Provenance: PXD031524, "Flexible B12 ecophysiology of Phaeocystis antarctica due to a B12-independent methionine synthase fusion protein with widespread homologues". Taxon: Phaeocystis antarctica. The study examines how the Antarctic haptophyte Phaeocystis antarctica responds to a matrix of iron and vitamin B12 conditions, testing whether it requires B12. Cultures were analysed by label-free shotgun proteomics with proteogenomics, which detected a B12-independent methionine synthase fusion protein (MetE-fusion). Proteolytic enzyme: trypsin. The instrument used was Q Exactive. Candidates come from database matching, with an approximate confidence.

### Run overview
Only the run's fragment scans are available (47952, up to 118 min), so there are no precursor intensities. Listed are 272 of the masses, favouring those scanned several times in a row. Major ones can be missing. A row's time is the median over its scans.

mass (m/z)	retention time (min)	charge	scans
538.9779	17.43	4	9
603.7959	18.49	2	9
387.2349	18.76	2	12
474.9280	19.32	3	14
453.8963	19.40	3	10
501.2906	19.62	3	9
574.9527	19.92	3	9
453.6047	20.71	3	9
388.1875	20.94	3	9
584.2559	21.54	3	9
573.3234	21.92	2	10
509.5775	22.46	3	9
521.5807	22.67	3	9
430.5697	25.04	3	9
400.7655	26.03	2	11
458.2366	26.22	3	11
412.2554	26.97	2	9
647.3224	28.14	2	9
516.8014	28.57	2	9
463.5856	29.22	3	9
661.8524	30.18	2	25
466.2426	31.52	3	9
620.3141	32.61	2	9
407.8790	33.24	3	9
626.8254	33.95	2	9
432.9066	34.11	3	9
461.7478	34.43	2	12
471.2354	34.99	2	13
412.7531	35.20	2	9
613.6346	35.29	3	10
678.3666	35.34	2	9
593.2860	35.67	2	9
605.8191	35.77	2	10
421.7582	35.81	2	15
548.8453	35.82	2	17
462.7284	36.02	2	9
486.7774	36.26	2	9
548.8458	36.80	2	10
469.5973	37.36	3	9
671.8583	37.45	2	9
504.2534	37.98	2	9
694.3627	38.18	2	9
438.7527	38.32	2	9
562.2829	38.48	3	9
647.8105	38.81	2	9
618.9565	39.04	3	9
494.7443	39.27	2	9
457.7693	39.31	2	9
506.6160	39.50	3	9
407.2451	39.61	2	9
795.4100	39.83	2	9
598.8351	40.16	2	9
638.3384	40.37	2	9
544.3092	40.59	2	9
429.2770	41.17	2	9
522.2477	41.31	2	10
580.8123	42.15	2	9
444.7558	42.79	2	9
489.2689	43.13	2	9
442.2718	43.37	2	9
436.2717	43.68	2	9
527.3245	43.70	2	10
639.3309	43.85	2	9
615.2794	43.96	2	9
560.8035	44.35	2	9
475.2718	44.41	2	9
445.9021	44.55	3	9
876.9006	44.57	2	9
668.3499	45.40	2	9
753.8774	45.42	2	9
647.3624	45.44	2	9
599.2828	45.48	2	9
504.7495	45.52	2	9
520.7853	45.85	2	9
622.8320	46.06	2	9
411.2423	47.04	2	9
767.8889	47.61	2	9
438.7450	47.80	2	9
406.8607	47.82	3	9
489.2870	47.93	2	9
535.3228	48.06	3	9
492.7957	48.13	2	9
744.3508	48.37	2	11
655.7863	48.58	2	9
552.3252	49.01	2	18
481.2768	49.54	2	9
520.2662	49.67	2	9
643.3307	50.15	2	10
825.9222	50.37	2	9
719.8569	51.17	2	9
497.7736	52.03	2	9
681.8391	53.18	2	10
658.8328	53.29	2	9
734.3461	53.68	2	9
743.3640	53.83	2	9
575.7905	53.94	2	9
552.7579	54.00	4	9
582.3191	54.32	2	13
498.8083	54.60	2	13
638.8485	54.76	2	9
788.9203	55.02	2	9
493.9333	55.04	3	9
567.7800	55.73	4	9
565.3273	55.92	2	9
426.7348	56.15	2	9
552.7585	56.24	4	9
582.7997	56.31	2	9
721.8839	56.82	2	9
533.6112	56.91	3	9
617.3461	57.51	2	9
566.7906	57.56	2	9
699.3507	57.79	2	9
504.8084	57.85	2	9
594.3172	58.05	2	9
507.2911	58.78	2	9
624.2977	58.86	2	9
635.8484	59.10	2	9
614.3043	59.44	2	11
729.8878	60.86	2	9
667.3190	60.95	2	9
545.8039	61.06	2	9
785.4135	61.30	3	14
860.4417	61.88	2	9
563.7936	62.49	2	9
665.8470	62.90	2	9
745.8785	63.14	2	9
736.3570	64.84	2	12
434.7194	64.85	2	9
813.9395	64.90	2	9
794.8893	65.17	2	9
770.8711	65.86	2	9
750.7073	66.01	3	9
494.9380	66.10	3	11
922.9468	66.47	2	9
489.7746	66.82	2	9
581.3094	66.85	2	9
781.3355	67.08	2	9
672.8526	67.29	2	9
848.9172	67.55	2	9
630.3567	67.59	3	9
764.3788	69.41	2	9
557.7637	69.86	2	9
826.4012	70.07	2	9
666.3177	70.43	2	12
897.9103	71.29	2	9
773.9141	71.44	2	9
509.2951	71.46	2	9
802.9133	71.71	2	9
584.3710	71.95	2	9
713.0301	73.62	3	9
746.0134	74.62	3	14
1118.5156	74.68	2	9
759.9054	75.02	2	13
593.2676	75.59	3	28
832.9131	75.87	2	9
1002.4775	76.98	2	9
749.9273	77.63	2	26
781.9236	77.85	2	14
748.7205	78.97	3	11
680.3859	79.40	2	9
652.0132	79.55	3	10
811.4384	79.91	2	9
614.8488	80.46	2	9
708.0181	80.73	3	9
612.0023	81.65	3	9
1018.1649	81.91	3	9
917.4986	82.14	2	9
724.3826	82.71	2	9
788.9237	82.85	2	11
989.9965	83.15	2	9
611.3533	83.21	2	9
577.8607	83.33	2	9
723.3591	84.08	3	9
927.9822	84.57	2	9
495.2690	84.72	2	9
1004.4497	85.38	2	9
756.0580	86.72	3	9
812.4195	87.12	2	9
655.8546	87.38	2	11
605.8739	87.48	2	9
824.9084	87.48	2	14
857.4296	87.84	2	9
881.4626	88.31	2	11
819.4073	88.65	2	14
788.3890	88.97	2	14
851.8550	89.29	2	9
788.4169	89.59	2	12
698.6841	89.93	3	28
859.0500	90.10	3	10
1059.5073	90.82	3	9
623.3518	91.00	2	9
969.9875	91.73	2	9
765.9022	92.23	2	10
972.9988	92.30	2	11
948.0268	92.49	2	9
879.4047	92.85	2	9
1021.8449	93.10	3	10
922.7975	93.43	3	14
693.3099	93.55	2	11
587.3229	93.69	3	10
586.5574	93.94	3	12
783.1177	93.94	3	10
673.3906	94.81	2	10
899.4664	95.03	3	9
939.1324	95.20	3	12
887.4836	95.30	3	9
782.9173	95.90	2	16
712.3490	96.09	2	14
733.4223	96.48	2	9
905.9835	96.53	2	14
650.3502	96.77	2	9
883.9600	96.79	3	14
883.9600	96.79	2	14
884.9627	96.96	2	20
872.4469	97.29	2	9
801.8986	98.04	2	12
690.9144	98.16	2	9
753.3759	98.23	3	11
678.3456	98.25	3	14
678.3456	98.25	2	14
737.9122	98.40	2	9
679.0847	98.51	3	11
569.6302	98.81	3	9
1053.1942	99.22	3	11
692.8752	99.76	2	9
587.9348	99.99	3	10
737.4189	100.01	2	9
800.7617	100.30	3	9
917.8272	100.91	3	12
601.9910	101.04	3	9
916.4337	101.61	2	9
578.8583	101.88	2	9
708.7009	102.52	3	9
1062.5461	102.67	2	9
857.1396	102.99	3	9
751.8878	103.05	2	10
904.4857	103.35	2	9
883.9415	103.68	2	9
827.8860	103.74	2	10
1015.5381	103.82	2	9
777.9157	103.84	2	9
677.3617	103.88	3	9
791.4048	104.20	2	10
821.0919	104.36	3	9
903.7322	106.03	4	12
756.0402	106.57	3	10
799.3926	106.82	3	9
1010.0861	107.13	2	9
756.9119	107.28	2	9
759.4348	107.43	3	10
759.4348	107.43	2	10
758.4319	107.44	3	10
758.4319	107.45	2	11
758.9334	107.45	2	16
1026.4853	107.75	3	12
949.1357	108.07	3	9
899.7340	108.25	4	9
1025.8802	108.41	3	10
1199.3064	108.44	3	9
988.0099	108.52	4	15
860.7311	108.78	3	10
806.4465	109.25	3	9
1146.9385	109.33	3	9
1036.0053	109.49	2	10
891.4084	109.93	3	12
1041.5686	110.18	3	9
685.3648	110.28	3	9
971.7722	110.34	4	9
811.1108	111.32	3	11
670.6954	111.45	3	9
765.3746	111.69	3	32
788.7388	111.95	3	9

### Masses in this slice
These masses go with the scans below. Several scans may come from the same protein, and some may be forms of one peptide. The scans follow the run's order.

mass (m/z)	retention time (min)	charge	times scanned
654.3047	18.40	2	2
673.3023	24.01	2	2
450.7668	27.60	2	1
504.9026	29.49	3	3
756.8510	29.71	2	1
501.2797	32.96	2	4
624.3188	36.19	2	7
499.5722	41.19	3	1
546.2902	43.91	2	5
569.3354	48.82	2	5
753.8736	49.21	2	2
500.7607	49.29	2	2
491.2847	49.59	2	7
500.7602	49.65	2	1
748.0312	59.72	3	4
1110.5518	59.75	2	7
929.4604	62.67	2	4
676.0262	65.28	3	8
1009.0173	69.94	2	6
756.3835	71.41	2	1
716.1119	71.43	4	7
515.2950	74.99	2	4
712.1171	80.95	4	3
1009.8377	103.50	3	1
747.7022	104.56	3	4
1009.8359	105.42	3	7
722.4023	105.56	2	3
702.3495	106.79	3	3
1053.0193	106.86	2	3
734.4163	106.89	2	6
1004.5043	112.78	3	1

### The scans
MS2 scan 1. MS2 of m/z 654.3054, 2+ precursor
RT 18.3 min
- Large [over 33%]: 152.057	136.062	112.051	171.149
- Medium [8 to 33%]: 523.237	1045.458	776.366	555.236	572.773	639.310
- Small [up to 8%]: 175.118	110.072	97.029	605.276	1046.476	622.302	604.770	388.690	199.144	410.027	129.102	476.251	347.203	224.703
Fragment ions:
y1 +R	175.12
y3 +TA	347.20
y4 +E	476.25
y5 +Y	639.31
y6 +H	776.37
y6++	388.69
y9++ +GM(ox)E	555.24
y10++ +V	604.77
b2 +VV	199.14
y9-CH4SO++	523.24
y10-CH4SO++	572.77
a2	171.15
prec-CH4SO++	622.30
imm. H	110.07
y10++ 13C	605.28
Peptide: VVGM(ox)EHYETAR
Confidence: 99%
Alternatives: n/a
Source protein: ATP synthase subunit beta (PANT1444_LOCUS20575, A0A7S0I4T9)

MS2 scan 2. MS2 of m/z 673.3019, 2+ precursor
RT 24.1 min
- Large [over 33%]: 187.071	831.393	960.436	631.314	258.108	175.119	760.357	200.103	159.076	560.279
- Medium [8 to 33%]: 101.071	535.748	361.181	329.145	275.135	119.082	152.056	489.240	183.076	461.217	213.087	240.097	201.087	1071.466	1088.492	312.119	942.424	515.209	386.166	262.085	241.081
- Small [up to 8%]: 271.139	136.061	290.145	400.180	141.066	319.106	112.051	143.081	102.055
Fragment ions:
y1 +R	175.12
y2 +D	290.15
y3 +A	361.18
y4 +Q	489.24
y5 +A	560.28
y6 +A	631.31
y7 +E	760.36
y8 +A	831.39
y9 +E	960.44
y10 +Q	1088.49
b2 +DA	187.07
b3 +A	258.11
b4 +Q	386.17
b5 +E	515.21
y9-H2O	942.42
y10-NH3	1071.47
y10-H2O++	535.75
b3-H2O	240.10
a2	159.08
int. AA	143.08
int. EA-H2O	183.08
int. AQ	200.10
int. EA	201.09
int. AAQ	271.14
int. AQE	329.15
int. AAQE	400.18
imm. Q	101.07
imm. E	102.06
Peptide: DAAQEAEAAQADR
Confidence: 99%
Alternatives: n/a
Source protein: Uncharacterized protein (PANT1444_LOCUS2662, A0A7S0HBP8)

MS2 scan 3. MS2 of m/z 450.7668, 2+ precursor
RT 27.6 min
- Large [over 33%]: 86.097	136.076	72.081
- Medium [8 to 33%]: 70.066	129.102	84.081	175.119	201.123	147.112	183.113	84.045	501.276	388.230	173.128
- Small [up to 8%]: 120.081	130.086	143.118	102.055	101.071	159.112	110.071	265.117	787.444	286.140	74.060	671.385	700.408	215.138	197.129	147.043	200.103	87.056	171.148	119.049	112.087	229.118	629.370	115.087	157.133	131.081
Fragment ions:
y1 +R	175.12
y4 +AAA	388.23
y6 +QL	629.37
y7 +A	700.41
y8 +S	787.44
b2 +LS	201.12
b2-H2O	183.11
a2	173.13
imm. Q-NH3	84.05
imm. L/I	86.10
imm. Q	101.07
imm. R-NH3	112.09
Peptide: LSAQLAAAR
Confidence: 99%
Alternatives: n/a
Source protein: Thioredoxin domain-containing protein (PANT1444_LOCUS1092, A0A7S0DYY7)

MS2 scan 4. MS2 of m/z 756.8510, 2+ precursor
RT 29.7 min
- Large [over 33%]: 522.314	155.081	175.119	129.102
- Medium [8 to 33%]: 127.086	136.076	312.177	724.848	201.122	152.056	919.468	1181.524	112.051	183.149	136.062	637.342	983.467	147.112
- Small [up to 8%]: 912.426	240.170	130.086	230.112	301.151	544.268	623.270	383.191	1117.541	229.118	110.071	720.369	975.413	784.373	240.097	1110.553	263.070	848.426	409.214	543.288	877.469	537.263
Fragment ions:
y1 +R	175.12
y2 +H	312.18
y4 +PI	522.31
y5 +D	637.34
y6 +M(ox)	784.37
y7 +Q	912.43
y8 +A	983.47
y10++ +DM(ox)	623.27
b2 +GP	155.08
b4 +ID	383.19
y8-CH4SO	919.47
b6-CH4SO	537.26
a2	127.09
a3	240.17
prec-CH4SO++	724.85
int. ID-CO	201.12
int. ID	229.12
int. DM(ox)	263.07
imm. H	110.07
Peptide: GPIDM(ox)AQM(ox)DPIHR
Confidence: 99%
Alternatives: n/a
Source protein: ATP synthase subunit beta (PANT1444_LOCUS20575, A0A7S0I4T9)

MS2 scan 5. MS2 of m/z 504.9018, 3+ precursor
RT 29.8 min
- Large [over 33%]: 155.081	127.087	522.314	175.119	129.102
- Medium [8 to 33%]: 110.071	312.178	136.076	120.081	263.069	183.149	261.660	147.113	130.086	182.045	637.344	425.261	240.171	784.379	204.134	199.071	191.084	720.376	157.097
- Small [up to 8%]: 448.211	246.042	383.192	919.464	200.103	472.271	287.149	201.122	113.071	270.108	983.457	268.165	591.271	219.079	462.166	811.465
The same neutral mass as scan 4, in a different charge state and at about the same time. Recurring here: scan 4's b2, b4, y1, y2, y4, y5 and y6.
Fragment ions:
y1 +R	175.12
y2 +H	312.18
y3 +I	425.26
y4 +P	522.31
y4++	261.66
y5 +D	637.34
y6 +M(ox)	784.38
b2 +GP	155.08
b3 +I	268.17
b4 +D	383.19
y6-CH4SO	720.38
y7-NH3++	448.21
a2	127.09
a3	240.17
int. M(ox)A-CO	191.08
int. AQ	200.10
int. M(ox)A	219.08
int. DM(ox)	263.07
int. DM(ox)AQ	462.17
imm. H	110.07
Peptide: GPIDM(ox)AQM(ox)DPIHR
Confidence: 99%
Alternatives: n/a
Source protein: ATP synthase subunit beta (PANT1444_LOCUS20575, A0A7S0I4T9)

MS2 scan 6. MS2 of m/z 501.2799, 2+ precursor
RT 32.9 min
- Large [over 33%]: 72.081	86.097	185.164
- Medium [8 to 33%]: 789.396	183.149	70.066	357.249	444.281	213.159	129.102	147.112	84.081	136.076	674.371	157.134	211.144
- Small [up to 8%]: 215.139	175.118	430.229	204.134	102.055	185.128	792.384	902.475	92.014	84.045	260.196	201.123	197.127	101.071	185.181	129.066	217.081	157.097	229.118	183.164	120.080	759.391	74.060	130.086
Fragment ions:
y1 +K	147.11
y2 +I	260.20
y3 +P	357.25
y4 +S	444.28
y6 +TE	674.37
y7 +D	789.40
y8 +L	902.48
b2 +VL	213.16
y1-H2O	129.10
y1-NH3	130.09
a2	185.16
int. PI-CO	183.15
int. LD-CO	201.12
int. PI	211.14
int. DT	217.08
int. LD	229.12
imm. P	70.07
imm. V	72.08
imm. T	74.06
imm. E-H2O	84.05
imm. K-NH3	84.08
imm. L/I	86.10
imm. E	102.06
Peptide: VLDTESPIK
Confidence: 99%
Alternatives: n/a
Source protein: ATP synthase subunit beta (PANT1444_LOCUS20575, A0A7S0I4T9)

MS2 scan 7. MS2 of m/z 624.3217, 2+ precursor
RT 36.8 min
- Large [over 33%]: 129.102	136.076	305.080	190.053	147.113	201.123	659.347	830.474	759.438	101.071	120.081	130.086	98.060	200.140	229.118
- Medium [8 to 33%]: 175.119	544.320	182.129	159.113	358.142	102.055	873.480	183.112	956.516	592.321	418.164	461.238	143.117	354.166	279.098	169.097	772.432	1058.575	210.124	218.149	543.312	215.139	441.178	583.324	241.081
Fragment ions:
y1 +R	175.12
y5	544.32
y6 +D	659.35
y7 +I	772.43
y8 +T	873.48
y9-CH4SO	956.52
b2-H2O	210.12
b3-NH3	358.14
a1	101.07
a2	200.14
prec-CH4SO++	592.32
Peptide: QVM(ox)TIDVNGVR
Confidence: 99%
Alternatives: n/a
Source protein: Peptidase M41 FtsH extracellular domain-containing protein (PANT1444_LOCUS8038, A0A6T7QYS5)

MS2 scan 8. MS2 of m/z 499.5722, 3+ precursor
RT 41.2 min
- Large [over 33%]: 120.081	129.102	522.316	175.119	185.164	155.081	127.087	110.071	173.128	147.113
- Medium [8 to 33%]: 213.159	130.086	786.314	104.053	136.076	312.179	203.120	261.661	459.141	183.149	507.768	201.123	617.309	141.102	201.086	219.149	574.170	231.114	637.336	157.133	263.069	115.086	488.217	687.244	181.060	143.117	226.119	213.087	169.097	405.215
Compared with scan 5, this peptide measures about 15.99 Da lighter. Recurring here: that scan's b2, y1, y2, y4, y4++ and y5.
Fragment ions:
y1 +R	175.12
y2 +H	312.18
y4 +PI	522.32
y4++	261.66
y5 +D	637.34
b2 +GP	155.08
a2	127.09
imm. M	104.05
imm. H	110.07
Peptide: GPIDMAQM(ox)DPIHR
Confidence: 65%
Alternatives: GPIDM(ox)AQMDPIHR, 25%
Positional isomers that this scan does not fully resolve.
Source protein: ATP synthase subunit beta (PANT1444_LOCUS20575, A0A7S0I4T9)

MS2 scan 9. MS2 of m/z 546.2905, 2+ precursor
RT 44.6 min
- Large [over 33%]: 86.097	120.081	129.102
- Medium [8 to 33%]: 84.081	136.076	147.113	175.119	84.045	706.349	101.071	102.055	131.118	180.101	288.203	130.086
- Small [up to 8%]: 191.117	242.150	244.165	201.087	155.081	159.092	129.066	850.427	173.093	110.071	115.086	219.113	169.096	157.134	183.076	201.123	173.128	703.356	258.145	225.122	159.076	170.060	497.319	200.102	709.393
Fragment ions:
y1 +K	147.11
y4++ +LVQ	244.17
b2 +QA	200.10
y1-H2O	129.10
y1-NH3	130.09
y2-NH3	258.15
b2-NH3	183.08
a1	101.07
int. AF-CO	191.12
int. AF	219.11
imm. E-H2O	84.05
imm. K-NH3	84.08
imm. L/I	86.10
imm. E	102.06
imm. F	120.08
Peptide: QAFEELVQK
Confidence: 65%
Alternatives: another sequence or form, 35%
Source protein: Uncharacterized protein (PANT1444_LOCUS11771, A0A7S0EQ92), if the peptide is right

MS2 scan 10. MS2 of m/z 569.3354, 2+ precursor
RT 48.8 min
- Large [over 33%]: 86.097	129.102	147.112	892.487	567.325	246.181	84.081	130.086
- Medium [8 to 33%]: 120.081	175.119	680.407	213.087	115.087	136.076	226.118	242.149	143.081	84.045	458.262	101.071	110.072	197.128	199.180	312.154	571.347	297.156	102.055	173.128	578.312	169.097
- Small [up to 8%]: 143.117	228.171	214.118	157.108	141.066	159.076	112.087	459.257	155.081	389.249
Fragment ions:
y1 +K	147.11
y2 +V	246.18
y4 +PD	458.26
y5 +L	571.35
b5	567.33
b6 +L	680.41
b8 +PD	892.49
y1-H2O	129.10
y1-NH3	130.09
y2-H2O	228.17
int. VP	197.13
int. PD	213.09
int. PVD	312.15
imm. K-NH3	84.08
imm. L/I	86.10
imm. R-NH3	112.09
Peptide: RVPVDLPDVK
Confidence: 90%
Alternatives: n/a
Source protein: AAA+ ATPase domain-containing protein (PANT1444_LOCUS16440, A0A7S0HTR0)

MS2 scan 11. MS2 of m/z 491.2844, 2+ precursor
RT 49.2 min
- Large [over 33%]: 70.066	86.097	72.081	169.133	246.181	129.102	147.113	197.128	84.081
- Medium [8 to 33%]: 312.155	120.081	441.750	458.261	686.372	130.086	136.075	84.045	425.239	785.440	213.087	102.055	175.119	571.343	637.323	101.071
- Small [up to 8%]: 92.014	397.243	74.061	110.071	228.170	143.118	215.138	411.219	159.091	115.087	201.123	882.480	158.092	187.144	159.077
Against scan 10, this peptide measures about 156.10 Da lighter. Recurring here: that scan's y1, y2, y4 and y5. Shifted by that mass: that scan's b5 to 411.22 (b4 here).
Fragment ions:
y1 +K	147.11
y2 +V	246.18
y4 +PD	458.26
y5 +L	571.34
y6 +D	686.37
y7 +V	785.44
y8++ +P	441.75
b2 +VP	197.13
b4 +VD	411.22
y1-H2O	129.10
y1-NH3	130.09
y2-H2O	228.17
a2	169.13
int. PD	213.09
int. PVD	312.16
int. PVDL	425.24
int. PVDLPD	637.32
imm. P	70.07
imm. V	72.08
imm. K-NH3	84.08
imm. L/I	86.10
Peptide: VPVDLPDVK
Confidence: 99%
Alternatives: n/a
Source protein: AAA+ ATPase domain-containing protein (PANT1444_LOCUS16440, A0A7S0HTR0)

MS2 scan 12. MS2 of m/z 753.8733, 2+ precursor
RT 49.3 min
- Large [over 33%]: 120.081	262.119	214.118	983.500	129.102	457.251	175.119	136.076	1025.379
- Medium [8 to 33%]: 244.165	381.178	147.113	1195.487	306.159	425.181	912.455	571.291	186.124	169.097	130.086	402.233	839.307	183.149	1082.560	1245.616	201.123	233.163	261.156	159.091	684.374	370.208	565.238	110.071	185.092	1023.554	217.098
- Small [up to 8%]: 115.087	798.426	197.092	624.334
Fragment ions:
y1 +R	175.12
y4 +PAN	457.25
y5 +N	571.29
y6 +L	684.37
y7 +N	798.43
y8 +N	912.46
y9 +A	983.50
y10 +V	1082.56
y11 +Y	1245.62
b2 +FN	262.12
b3 +Y	425.18
int. PA	169.10
imm. F	120.08
imm. Y	136.08
Peptide: FNYVANNLNPANR
Confidence: 99%
Alternatives: n/a
Source protein: Uncharacterized protein (PANT1444_LOCUS1300, A0A7S0DXU9)

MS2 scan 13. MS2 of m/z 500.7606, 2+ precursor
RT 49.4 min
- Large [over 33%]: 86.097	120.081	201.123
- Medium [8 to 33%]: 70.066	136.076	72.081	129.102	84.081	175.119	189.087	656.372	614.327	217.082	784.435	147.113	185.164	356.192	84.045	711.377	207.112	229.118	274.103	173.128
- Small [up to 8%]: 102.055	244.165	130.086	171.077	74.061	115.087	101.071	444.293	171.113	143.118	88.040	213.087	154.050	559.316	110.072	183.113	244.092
Fragment ions:
y1 +R	175.12
y4 +VLG	444.29
y5 +D	559.32
y6 +P	656.37
b2 +DL	229.12
a1	88.04
a2	201.12
int. LG-CO	143.12
int. LG	171.11
int. DP	213.09
imm. P	70.07
imm. V	72.08
imm. L/I	86.10
Peptide: DLDPDVLGR with an M+1 precursor
Confidence: 85%
Alternatives: another sequence or form, 15%
Source protein: TauD/TfdA-like domain-containing protein (PANT1444_LOCUS13563, A0A7S0HT46)

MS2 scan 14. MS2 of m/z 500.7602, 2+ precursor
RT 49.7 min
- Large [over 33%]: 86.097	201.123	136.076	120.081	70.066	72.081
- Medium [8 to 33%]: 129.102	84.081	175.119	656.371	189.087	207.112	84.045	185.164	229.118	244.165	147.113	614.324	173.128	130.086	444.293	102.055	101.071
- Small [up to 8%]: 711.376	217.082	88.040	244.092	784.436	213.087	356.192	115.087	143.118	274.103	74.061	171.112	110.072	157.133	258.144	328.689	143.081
Fragment ions:
y1 +R	175.12
y4 +VLG	444.29
y6 +PD	656.37
y6++	328.69
b2 +DL	229.12
a1	88.04
a2	201.12
int. LG-CO	143.12
int. LG	171.11
int. DP	213.09
imm. P	70.07
imm. V	72.08
imm. L/I	86.10
Peptide: DLDPDVLGR with an M+1 precursor
Confidence: 50%
Alternatives: another sequence or form, 50%
Source protein: TauD/TfdA-like domain-containing protein (PANT1444_LOCUS13563, A0A7S0HT46), if the peptide is right

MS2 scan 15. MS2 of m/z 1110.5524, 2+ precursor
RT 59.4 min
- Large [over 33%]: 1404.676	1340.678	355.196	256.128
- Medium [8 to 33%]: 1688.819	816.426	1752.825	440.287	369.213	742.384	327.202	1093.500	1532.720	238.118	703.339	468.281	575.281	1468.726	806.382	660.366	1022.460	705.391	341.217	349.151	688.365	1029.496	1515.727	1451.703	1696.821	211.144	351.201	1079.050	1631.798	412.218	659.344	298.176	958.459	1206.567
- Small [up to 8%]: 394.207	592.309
Fragment ions:
y6	659.34
y7 +M(ox)	806.38
y9 +TD	1022.46
y10 +A	1093.50
y11 +L	1206.57
y13 +PT	1404.68
y14 +Q	1532.72
y16 +GY	1752.83
b2 +IP	211.14
b3 +S	298.18
b4 +A	369.21
b5 +V	468.28
b7 +GY	688.37
b8 +Q	816.43
y7-CH4SO	742.38
y9-CH4SO	958.46
y10-CH4SO	1029.50
y13-CH4SO	1340.68
y15-CH4SO	1631.80
y16-CH4SO	1688.82
b4-H2O	351.20
a4	341.22
a5	440.29
a7	660.37
int. PSA-H2O	238.12
int. PSA	256.13
int. GYQ	349.15
int. PSAV	355.20
int. PSAVG	412.22
int. PSAVGY	575.28
Peptide: IPSAVGYQPTLATDM(ox)GGLQER
Confidence: 99%
Alternatives: n/a
Source protein: ATP synthase subunit beta (PANT1444_LOCUS20575, A0A7S0I4T9)

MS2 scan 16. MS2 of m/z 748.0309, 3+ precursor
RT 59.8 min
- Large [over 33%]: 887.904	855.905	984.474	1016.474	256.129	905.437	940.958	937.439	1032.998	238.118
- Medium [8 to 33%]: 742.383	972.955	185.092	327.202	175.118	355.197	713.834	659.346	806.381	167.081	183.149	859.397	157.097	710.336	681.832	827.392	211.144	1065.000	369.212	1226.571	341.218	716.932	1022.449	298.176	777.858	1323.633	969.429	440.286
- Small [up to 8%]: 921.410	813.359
Fragment ions: no assignments
Peptide: unknown

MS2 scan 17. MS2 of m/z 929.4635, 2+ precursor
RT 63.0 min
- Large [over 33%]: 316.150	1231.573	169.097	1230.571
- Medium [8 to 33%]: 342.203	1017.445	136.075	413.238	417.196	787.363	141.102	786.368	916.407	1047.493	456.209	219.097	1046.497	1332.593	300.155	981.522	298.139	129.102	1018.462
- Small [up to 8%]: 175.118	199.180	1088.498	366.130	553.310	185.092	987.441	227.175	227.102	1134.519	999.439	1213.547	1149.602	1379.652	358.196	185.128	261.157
Fragment ions:
y2 +AE	219.10
y3 +P	316.15
y4 +T	417.20
y12	1332.59
b2 +IL	227.18
b3 +D	342.20
b9	981.52
b11 +PA	1149.60
y3-H2O	298.14
a2	199.18
int. DLA	300.16
int. LDLA	413.24
int. PDKD	456.21
imm. Y	136.08
Peptide: ILDLAPDKDPAYETPAE
Confidence: 98%
Alternatives: n/a
Source protein: Tr-type G domain-containing protein (PANT1444_LOCUS1287, A0A7S0DXT8)

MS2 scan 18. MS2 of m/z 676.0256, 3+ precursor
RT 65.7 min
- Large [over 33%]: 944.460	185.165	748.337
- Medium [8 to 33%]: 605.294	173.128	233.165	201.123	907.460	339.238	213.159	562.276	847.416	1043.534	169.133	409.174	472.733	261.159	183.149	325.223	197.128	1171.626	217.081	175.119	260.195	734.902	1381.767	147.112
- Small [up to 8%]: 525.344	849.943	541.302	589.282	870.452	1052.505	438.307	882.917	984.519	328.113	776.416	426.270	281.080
Against scan 6, the neutral mass is about 1024.51 Da heavier. Shared peaks include that scan's b2. Shifted by that mass: scan 6's y1 to 1171.63 (y11 here), y3 to 1381.77 (y13 here).
Fragment ions:
y1 +R	175.12
y5	562.28
y7 +GE	748.34
y8 +V	847.42
y9 +P	944.46
y9++	472.73
y10 +V	1043.53
y11 +K	1171.63
y13 +PI	1381.77
y14++ +S	734.90
y16++ +TE	849.94
y17++ +D	907.46
b2 +VL	213.16
a2	185.17
int. VP-CO	169.13
int. VP	197.13
int. DT	217.08
int. KVP	325.22
int. PIK	339.24
int. SPIK	426.27
int. PIKV	438.31
Peptide: VLDTESPIKVPVGEGC(cam)LGR
Confidence: 99%
Alternatives: n/a
Source protein: ATP synthase subunit beta (PANT1444_LOCUS20575, A0A7S0I4T9)

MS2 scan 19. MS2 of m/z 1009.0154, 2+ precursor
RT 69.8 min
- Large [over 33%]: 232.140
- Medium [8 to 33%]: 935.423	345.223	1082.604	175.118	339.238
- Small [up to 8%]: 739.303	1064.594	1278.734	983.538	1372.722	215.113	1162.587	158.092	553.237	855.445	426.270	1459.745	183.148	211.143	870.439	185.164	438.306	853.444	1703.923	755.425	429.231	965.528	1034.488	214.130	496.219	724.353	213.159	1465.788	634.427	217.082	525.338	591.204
Against scan 18, this peptide measures about 9.04 Da lighter. Recurring here: that scan's b2 and y1. Moved by the same mass: scan 18's y5 to 553.24, y7 to 739.30, y9 to 935.42, y10 to 1034.49, y11 to 1162.59.
Fragment ions:
y1 +R	175.12
y2 +G	232.14
y3 +L	345.22
y4 +C(triox)	496.22
y5 +G	553.24
y7 +GE	739.30
y9 +PV	935.42
y10 +V	1034.49
y11 +K	1162.59
y13 +PI	1372.72
y14 +S	1459.75
b2 +VL	213.16
b4 +DT	429.23
b8	855.45
b9 +K	983.54
b10 +V	1082.60
b12 +PV	1278.73
y1-NH3	158.09
y2-H2O	214.13
y2-NH3	215.11
b7-H2O	724.35
b9-H2O	965.53
b10-H2O	1064.59
a2	185.16
int. PI-CO	183.15
int. PI	211.14
int. DT	217.08
int. PIK	339.24
int. SPIK	426.27
int. PIKV	438.31
int. PVGEGC(triox)	591.20
int. PIKVPV	634.43
Peptide: VLDTESPIKVPVGEGC(triox)LGR
Confidence: 90%
Alternatives: n/a
Source protein: ATP synthase subunit beta (PANT1444_LOCUS20575, A0A7S0I4T9)

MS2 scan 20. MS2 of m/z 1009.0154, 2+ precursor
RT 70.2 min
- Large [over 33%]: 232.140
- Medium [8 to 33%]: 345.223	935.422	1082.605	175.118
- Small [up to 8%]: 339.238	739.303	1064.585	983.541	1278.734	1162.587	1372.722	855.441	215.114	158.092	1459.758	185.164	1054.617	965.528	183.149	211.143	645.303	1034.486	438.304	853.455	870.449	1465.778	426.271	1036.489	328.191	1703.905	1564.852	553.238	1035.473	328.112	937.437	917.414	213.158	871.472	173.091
Same precursor as scan 19 and at about the same time. Recurring here: that scan's y3, y5, y7, y9, y10, y11, y13 and y14.
Fragment ions:
y1 +R	175.12
y2 +G	232.14
y3 +L	345.22
y5 +GC(triox)	553.24
y7 +GE	739.30
y9 +PV	935.42
y10 +V	1034.49
y11 +K	1162.59
y13 +PI	1372.72
y14 +S	1459.76
b2 +VL	213.16
b6	645.30
b8 +PI	855.44
b9 +K	983.54
b10 +V	1082.61
b12 +PV	1278.73
y1-NH3	158.09
y2-NH3	215.11
y9-H2O	917.41
b9-H2O	965.53
b10-H2O	1064.59
a2	185.16
a10	1054.62
int. PI-CO	183.15
int. PI	211.14
int. PIK	339.24
int. SPIK	426.27
int. PIKV	438.30
Peptide: VLDTESPIKVPVGEGC(triox)LGR
Confidence: 85%
Alternatives: another sequence or form, 15%
Source protein: ATP synthase subunit beta (PANT1444_LOCUS20575, A0A7S0I4T9)

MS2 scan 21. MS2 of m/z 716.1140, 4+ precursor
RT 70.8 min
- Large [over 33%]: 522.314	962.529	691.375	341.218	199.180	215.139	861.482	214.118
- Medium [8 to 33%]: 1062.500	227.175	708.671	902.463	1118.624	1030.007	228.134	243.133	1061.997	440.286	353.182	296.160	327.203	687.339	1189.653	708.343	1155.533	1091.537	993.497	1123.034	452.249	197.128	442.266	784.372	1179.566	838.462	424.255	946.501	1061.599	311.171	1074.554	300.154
Fragment ions:
y4	522.31
y6 +M(ox)D	784.37
y18++	1062.00
y18+++	708.34
b2 +II	227.18
b3 +N	341.22
b4 +V	440.29
y18-CH4SO++	1030.01
a2	199.18
int. IGE	300.15
int. INV	327.20
y18++ 13C	1062.50
Peptide: IINVIGEPIDERGPIDM(ox)AQM(ox)DPIHR
Confidence: 90%
Alternatives: n/a
Source protein: ATP synthase subunit beta (PANT1444_LOCUS20575, A0A7S0I4T9)

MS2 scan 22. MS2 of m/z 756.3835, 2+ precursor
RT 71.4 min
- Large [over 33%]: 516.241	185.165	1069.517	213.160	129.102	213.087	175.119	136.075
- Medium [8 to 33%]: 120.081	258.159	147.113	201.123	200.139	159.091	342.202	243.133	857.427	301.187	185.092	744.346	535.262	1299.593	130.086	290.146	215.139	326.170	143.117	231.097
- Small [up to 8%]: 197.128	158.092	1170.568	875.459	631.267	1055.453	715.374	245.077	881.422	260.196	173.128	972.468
Fragment ions:
y1 +R	175.12
y2 +D	290.15
y4 +PE	516.24
y5 +D	631.27
y6 +L	744.35
y7 +L	857.43
y8 +D	972.47
y9 +P	1069.52
y9++	535.26
y10 +T	1170.57
y11 +E	1299.59
b2 +VL	213.16
b3 +E	342.20
y1-NH3	158.09
a2	185.17
int. PD-CO	185.09
int. PD	213.09
int. LE-CO	215.14
int. ET	231.10
int. LE	243.13
int. ED	245.08
int. PDL	326.17
Peptide: VLETPDLLDPEDR
Confidence: 99%
Alternatives: n/a
Source protein: Uncharacterized protein (PANT1444_LOCUS11771, A0A7S0EQ92)

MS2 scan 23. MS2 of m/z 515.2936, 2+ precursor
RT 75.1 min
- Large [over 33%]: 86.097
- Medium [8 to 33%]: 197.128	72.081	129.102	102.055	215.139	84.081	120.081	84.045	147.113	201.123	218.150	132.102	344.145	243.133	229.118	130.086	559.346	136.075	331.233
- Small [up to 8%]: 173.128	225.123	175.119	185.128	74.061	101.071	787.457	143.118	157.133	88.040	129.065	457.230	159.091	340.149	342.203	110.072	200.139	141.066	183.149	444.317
Fragment ions:
y1 +K	147.11
y2 +A	218.15
y3 +I	331.23
y4 +I	444.32
y5 +D	559.35
y7 +DL	787.46
b2 +EL	243.13
y1-H2O	129.10
y1-NH3	130.09
y2-H2O	200.14
y2-NH3	201.12
b2-H2O	225.12
b3-H2O	340.15
a1	102.06
a2	215.14
int. IA-CO	157.13
int. IA	185.13
int. LD	229.12
int. LDL	342.20
int. DLD	344.15
int. LDLD	457.23
imm. E-H2O	84.05
imm. K-NH3	84.08
imm. L/I	86.10
imm. D	88.04
Peptide: ELDLDIIAK
Confidence: 99%
Alternatives: n/a
Source protein: AAA+ ATPase domain-containing protein (PANT1444_LOCUS16440, A0A7S0HTR0)

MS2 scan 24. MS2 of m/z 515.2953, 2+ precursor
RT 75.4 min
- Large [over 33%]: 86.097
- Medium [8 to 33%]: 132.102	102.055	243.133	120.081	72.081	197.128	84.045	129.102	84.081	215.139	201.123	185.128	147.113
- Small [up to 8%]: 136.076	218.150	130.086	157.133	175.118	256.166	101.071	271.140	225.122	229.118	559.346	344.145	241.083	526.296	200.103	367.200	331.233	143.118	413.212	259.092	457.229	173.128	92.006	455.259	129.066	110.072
The same precursor as scan 23 and at about the same time. Shared peaks include that scan's b2, y1, y2, y3 and y5.
Fragment ions:
y1 +K	147.11
y2 +A	218.15
y3 +I	331.23
y5 +DI	559.35
b2 +EL	243.13
y1-H2O	129.10
y1-NH3	130.09
y2-NH3	201.12
b2-H2O	225.12
a1	102.06
a2	215.14
int. IA-CO	157.13
int. IA	185.13
int. LD	229.12
int. DLD	344.15
int. LDLD	457.23
imm. E-H2O	84.05
imm. K-NH3	84.08
imm. L/I	86.10
Peptide: ELDLDIIAK
Confidence: 99%
Alternatives: n/a
Source protein: AAA+ ATPase domain-containing protein (PANT1444_LOCUS16440, A0A7S0HTR0)

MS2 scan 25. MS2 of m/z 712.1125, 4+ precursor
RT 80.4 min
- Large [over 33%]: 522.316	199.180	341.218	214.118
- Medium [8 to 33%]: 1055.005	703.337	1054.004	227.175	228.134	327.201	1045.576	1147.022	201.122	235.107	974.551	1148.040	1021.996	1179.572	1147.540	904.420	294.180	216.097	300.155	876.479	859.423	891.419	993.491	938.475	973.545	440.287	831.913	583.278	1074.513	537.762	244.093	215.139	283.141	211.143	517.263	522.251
Against scan 21, the neutral mass is about 16.01 Da lighter. Recurring here: scan 21's b2, b3, b4 and y4. Moved by the same mass, divided by the ion's charge: scan 21's y18++ to 1054.00.
Fragment ions:
y4	522.32
y15++	891.42
y18++ +PID	1054.00
b2 +II	227.18
b3 +N	341.22
b4 +V	440.29
y15-CH4SO++	859.42
a2	199.18
int. IGE	300.16
int. INV	327.20
Peptide: IINVIGEPIDERGPIDM(ox)AQMDPIHR
Confidence: 50%
Alternatives: IINVIGEPIDERGPIDMAQM(ox)DPIHR, 40%
Positional isomers that this scan does not fully resolve.
Source protein: ATP synthase subunit beta (PANT1444_LOCUS20575, A0A7S0I4T9)

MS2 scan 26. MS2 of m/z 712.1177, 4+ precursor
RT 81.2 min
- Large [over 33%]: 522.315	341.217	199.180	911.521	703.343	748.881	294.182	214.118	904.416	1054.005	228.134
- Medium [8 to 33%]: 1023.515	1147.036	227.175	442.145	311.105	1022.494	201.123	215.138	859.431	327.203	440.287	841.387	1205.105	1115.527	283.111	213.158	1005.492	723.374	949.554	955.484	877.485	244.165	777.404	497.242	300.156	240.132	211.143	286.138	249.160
Compared with scan 21, the neutral mass is about 15.99 Da lighter. The peaks in common include that scan's b2, b3, b4 and y4. Shifted by that mass, divided by the ion's charge: scan 21's y18++ to 1054.01.
Fragment ions:
y4	522.32
y18++	1054.01
y20++ +GE	1147.04
b2 +II	227.18
b3 +N	341.22
b4 +V	440.29
a2	199.18
int. IGE	300.16
int. INV	327.20
Peptide: IINVIGEPIDERGPIDM(ox)AQMDPIHR
Confidence: 50%
Alternatives: IINVIGEPIDERGPIDMAQM(ox)DPIHR, 35%
Positional isomers that this scan does not fully resolve.
Source protein: ATP synthase subunit beta (PANT1444_LOCUS20575, A0A7S0I4T9)

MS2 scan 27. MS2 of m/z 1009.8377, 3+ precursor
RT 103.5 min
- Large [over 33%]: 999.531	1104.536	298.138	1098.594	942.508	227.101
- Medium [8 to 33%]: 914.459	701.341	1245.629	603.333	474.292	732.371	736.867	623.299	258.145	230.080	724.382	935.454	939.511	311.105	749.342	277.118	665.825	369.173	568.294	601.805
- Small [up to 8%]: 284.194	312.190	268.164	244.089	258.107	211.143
Fragment ions:
y4	474.29
y5 +E	603.33
y6 +E	732.37
y8 +PI	942.51
y9 +G	999.53
y10 +V	1098.59
y11 +M(ox)	1245.63
b3 +GLL	284.19
b10	1104.54
b12++ +PE	665.83
b13++ +A	701.34
b14++ +A	736.87
y2-H2O	258.15
int. LP	211.14
int. PE	227.10
int. GPI	268.16
int. PEA	298.14
int. YM(ox)	311.11
int. PEAA	369.17
int. PIEEV	568.29
Peptide: GLLEGKYDDLPEAAFYM(ox)VGPIEEVVEK
Confidence: 90%
Alternatives: n/a
Source protein: ATP synthase subunit beta (PANT1444_LOCUS20575, A0A7S0I4T9)

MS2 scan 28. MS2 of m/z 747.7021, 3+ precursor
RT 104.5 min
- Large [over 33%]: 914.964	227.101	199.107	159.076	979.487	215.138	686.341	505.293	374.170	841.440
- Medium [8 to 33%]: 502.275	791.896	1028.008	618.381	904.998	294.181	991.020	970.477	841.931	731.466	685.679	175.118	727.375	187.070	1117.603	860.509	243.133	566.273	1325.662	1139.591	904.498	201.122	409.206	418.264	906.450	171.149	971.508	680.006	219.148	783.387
Fragment ions:
y4	418.26
y5 +S	505.29
y6 +L	618.38
y7 +I	731.47
y8 +E	860.51
y10 +E(na)Q	1139.59
y13++ +QSV	727.38
y14++ +E	791.90
y15++ +V	841.44
y16++ +F	914.96
y17++ +E	979.49
y18++ +P	1028.01
y18+++	685.68
b2 +DA	187.07
y4-NH3++	201.12
y14-NH3++	783.39
y16-NH3++	906.45
y17-H2O++	970.48
a2	159.08
int. PE-CO	199.11
int. EI-CO	215.14
int. PE	227.10
int. EI	243.13
int. PEF	374.17
Peptide: DAPEFVEQSVEQEILSTGIK, carrying a sodium ion in place of a proton (+21.982 Da) at an undetermined site
Confidence: 90%
Alternatives: n/a
Source protein: ATP synthase subunit beta (PANT1444_LOCUS20575, A0A7S0I4T9)

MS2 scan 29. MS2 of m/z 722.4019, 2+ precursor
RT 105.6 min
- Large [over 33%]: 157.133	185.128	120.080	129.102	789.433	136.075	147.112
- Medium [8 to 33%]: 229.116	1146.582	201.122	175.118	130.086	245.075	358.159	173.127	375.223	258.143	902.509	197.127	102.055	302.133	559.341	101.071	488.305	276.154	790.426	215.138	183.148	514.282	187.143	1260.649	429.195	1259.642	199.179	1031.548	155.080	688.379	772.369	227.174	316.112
Fragment ions:
y1 +K	147.11
y2 +E	276.15
y3 +V	375.22
y4 +L	488.31
y5 +A	559.34
y6 +E	688.38
y7 +T	789.43
y8 +L	902.51
y9 +E	1031.55
y10 +D	1146.58
b2 +AL	185.13
y1-H2O	129.10
y1-NH3	130.09
y2-H2O	258.14
a2	157.13
int. LT-CO	187.14
int. LT-H2O	197.13
int. LL-CO	199.18
int. LD-CO	201.12
int. LT	215.14
int. LL	227.17
int. LD	229.12
int. DE	245.08
int. TEA	302.13
int. LDE	358.16
imm. E	102.06
Peptide: ALLDELTEALVEK
Confidence: 99%
Alternatives: n/a
Source protein: AAA+ ATPase domain-containing protein (PANT1444_LOCUS16440, A0A7S0HTR0)

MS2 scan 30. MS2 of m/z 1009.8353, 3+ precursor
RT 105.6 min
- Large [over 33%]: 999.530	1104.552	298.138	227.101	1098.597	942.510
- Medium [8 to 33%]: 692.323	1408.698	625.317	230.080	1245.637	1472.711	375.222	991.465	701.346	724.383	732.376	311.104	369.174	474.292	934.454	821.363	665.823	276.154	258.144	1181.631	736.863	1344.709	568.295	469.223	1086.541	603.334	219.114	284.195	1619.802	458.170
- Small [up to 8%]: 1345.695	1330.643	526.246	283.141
Same precursor as scan 27, but 2 min later. The peaks in common include scan 27's b14++, y4, y5, y6, y8, y9, y10 and y11.
Fragment ions:
y2 +EK	276.15
y3 +V	375.22
y4 +V	474.29
y5 +E	603.33
y6 +E	732.38
y8 +PI	942.51
y9 +G	999.53
y10 +V	1098.60
y11 +M(ox)	1245.64
y12 +Y	1408.70
b3 +GLL	284.20
b9	991.47
b10 +L	1104.55
b12 +PE	1330.64
b12++	665.82
b13++ +A	701.35
b14 +A	1472.71
b14++	736.86
b15 +F	1619.80
y2-H2O	258.14
y11-CH4SO	1181.63
b10-H2O	1086.54
int. PE	227.10
int. PEA	298.14
int. YM(ox)	311.10
int. PEAA	369.17
int. FYM(ox)	458.17
int. PIEE	469.22
int. PIEEV	568.30
Peptide: GLLEGKYDDLPEAAFYM(ox)VGPIEEVVEK
Confidence: 99%
Alternatives: n/a
Source protein: ATP synthase subunit beta (PANT1444_LOCUS20575, A0A7S0I4T9)

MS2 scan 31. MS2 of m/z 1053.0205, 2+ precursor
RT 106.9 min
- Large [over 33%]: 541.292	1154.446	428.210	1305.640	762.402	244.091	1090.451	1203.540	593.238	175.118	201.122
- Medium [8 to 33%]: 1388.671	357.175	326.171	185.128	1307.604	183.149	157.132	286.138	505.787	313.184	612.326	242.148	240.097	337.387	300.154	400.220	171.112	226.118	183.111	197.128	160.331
Fragment ions:
y5	593.24
y10	1154.45
b2 +AL	185.13
b3 +Q	313.18
b4 +D	428.21
b5 +I	541.29
y10-CH4SO	1090.45
a2	157.13
int. LQD	357.18
Peptide: ALQDIIAILGM(ox)DELSEDDK
Confidence: 90%
Alternatives: n/a
Source protein: ATP synthase subunit beta (PANT1444_LOCUS20575, A0A7S0I4T9)

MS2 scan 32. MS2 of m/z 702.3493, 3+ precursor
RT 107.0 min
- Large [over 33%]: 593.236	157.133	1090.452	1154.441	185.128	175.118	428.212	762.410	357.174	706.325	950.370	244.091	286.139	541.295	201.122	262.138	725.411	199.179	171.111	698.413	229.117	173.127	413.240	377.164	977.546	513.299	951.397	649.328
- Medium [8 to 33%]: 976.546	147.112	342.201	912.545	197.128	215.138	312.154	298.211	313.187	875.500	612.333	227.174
The same neutral mass as scan 31, in a different charge state and at about the same time. The peaks in common include scan 31's b2, b3, b4, b5, y5 and y10.
Fragment ions:
y1 +K	147.11
y2 +D	262.14
y3 +D	377.16
y5 +SE	593.24
y6 +L	706.33
y10	1154.44
b2 +AL	185.13
b3 +Q	313.19
b4 +D	428.21
b5 +I	541.30
b7 +IA	725.41
y10-CH4SO	1090.45
a2	157.13
a5	513.30
int. IIA	298.21
int. DII	342.20
int. LQD	357.17
int. DIIA	413.24
Peptide: ALQDIIAILGM(ox)DELSEDDK
Confidence: 99%
Alternatives: n/a
Source protein: ATP synthase subunit beta (PANT1444_LOCUS20575, A0A7S0I4T9)

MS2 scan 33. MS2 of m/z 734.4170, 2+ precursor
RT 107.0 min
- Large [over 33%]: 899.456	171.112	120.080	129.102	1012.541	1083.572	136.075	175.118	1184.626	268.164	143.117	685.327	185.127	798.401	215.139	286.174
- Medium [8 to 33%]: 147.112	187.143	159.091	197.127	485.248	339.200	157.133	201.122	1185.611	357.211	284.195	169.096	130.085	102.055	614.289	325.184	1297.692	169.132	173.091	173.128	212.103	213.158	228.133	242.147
Fragment ions:
y1 +R	175.12
y3 +YF	485.25
y4 +E	614.29
y5 +A	685.33
y7 +TI	899.46
y8 +L	1012.54
y9 +A	1083.57
y10 +T	1184.63
b2 +VA	171.11
b3 +L	284.20
a2	143.12
int. AL-CO	157.13
int. TA	173.09
int. AL	185.13
int. LT-CO	187.14
int. LT-H2O	197.13
int. LT	215.14
int. ALT-H2O	268.16
int. ALT	286.17
int. ALTA	357.21
imm. E	102.06
imm. F	120.08
imm. Y	136.08
Peptide: VALTALTIAEYFR
Confidence: 99%
Alternatives: n/a
Source protein: ATP synthase subunit beta (PANT1444_LOCUS20575, A0A7S0I4T9)

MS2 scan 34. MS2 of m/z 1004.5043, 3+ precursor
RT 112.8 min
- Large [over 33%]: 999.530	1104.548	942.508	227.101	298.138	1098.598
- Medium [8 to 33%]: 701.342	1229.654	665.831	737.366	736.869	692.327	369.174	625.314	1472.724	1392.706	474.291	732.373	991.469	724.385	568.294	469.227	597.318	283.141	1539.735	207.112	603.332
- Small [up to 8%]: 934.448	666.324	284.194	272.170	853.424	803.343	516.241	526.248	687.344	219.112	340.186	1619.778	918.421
Against scan 30, this peptide measures about 15.99 Da lighter. Shared peaks include scan 30's b14++, b15, y4, y5, y6, y8, y9 and y10. Moved by the same mass: that scan's y11 to 1229.65, y12 to 1392.71.
Fragment ions:
y4	474.29
y5 +E	603.33
y6 +E	732.37
y8 +PI	942.51
y9 +G	999.53
y10 +V	1098.60
y11 +M	1229.65
y12 +Y	1392.71
b3 +GLL	284.19
b9	991.47
b10 +L	1104.55
b12++ +PE	665.83
b13++ +A	701.34
b14 +A	1472.72
b14++	736.87
b15 +F	1619.78
int. AF	219.11
int. PE	227.10
int. PEA	298.14
int. LPE	340.19
int. PEAA	369.17
int. PIEE	469.23
int. PEAAF	516.24
int. PIEEV	568.29
b14++ 13C	737.37
Peptide: GLLEGKYDDLPEAAFYMVGPIEEVVEK
Confidence: 99%
Alternatives: n/a
Source protein: ATP synthase subunit beta (PANT1444_LOCUS20575, A0A7S0I4T9)

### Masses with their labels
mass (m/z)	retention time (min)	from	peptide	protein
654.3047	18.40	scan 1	VVGM(ox)EHYETAR	ATP synthase subunit beta (A0A7S0I4T9)
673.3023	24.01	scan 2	DAAQEAEAAQADR	Uncharacterized protein (A0A7S0HBP8)
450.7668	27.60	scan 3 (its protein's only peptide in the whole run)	LSAQLAAAR	Thioredoxin domain-containing protein (A0A7S0DYY7) (rests on one peptide)
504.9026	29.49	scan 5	GPIDM(ox)AQM(ox)DPIHR	ATP synthase subunit beta (A0A7S0I4T9)
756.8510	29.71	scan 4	GPIDM(ox)AQM(ox)DPIHR	ATP synthase subunit beta (A0A7S0I4T9)
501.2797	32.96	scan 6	VLDTESPIK	ATP synthase subunit beta (A0A7S0I4T9)
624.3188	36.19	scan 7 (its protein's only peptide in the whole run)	QVM(ox)TIDVNGVR	Peptidase M41 FtsH extracellular domain-containing protein (A0A6T7QYS5) (rests on one peptide)
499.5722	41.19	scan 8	GPIDMAQM(ox)DPIHR (site uncertain)	ATP synthase subunit beta (A0A7S0I4T9)
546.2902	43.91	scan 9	QAFEELVQK (uncertain)	Uncharacterized protein (A0A7S0EQ92), if the peptide is right
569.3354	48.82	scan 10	RVPVDLPDVK	AAA+ ATPase domain-containing protein (A0A7S0HTR0)
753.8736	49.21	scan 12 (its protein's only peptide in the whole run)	FNYVANNLNPANR	Uncharacterized protein (A0A7S0DXU9) (rests on one peptide)
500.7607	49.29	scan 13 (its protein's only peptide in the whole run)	DLDPDVLGR with an M+1 precursor	TauD/TfdA-like domain-containing protein (A0A7S0HT46) (rests on one peptide)
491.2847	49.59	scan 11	VPVDLPDVK	AAA+ ATPase domain-containing protein (A0A7S0HTR0)
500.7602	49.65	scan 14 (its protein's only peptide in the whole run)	DLDPDVLGR with an M+1 precursor (uncertain)	TauD/TfdA-like domain-containing protein (A0A7S0HT46), if the peptide is right (rests on one peptide)
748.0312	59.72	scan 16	unknown	-
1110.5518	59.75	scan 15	IPSAVGYQPTLATDM(ox)GGLQER	ATP synthase subunit beta (A0A7S0I4T9)
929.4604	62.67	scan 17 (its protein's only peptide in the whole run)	ILDLAPDKDPAYETPAE	Tr-type G domain-containing protein (A0A7S0DXT8) (rests on one peptide)
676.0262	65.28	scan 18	VLDTESPIKVPVGEGC(cam)LGR	ATP synthase subunit beta (A0A7S0I4T9)
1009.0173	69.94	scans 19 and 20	VLDTESPIKVPVGEGC(triox)LGR	ATP synthase subunit beta (A0A7S0I4T9)
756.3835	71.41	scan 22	VLETPDLLDPEDR	Uncharacterized protein (A0A7S0EQ92)
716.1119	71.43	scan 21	IINVIGEPIDERGPIDM(ox)AQM(ox)DPIHR	ATP synthase subunit beta (A0A7S0I4T9)
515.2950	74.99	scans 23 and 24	ELDLDIIAK	AAA+ ATPase domain-containing protein (A0A7S0HTR0)
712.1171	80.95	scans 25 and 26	IINVIGEPIDERGPIDM(ox)AQMDPIHR (site uncertain)	ATP synthase subunit beta (A0A7S0I4T9)
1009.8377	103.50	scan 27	GLLEGKYDDLPEAAFYM(ox)VGPIEEVVEK	ATP synthase subunit beta (A0A7S0I4T9)
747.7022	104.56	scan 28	DAPEFVEQSVEQEILSTGIK and a sodium ion in place of a proton (+21.982 Da), position not fixed by the fragments	ATP synthase subunit beta (A0A7S0I4T9)
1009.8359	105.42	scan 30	GLLEGKYDDLPEAAFYM(ox)VGPIEEVVEK	ATP synthase subunit beta (A0A7S0I4T9)
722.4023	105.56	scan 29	ALLDELTEALVEK	AAA+ ATPase domain-containing protein (A0A7S0HTR0)
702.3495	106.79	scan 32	ALQDIIAILGM(ox)DELSEDDK	ATP synthase subunit beta (A0A7S0I4T9)
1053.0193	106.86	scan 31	ALQDIIAILGM(ox)DELSEDDK	ATP synthase subunit beta (A0A7S0I4T9)
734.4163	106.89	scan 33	VALTALTIAEYFR	ATP synthase subunit beta (A0A7S0I4T9)
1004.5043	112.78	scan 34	GLLEGKYDDLPEAAFYMVGPIEEVVEK	ATP synthase subunit beta (A0A7S0I4T9)

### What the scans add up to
- Scans 1, 4, 5, 6, 8, 15, 18, 19, 20, 21, 25, 26, 27, 28, 30, 31, 32, 33 and 34: 10 peptides of ATP synthase subunit beta (PANT1444_LOCUS20575, A0A7S0I4T9). These scans cover residues 93-156, 249-261, 292-312, 379-389, 400-418 and 460-486 of its 499 residues.
- Scans 10, 11, 23, 24 and 29: 4 peptides of AAA+ ATPase domain-containing protein (PANT1444_LOCUS16440, A0A7S0HTR0). These scans cover residues 62-71, 89-97 and 315-327 of its 360 residues.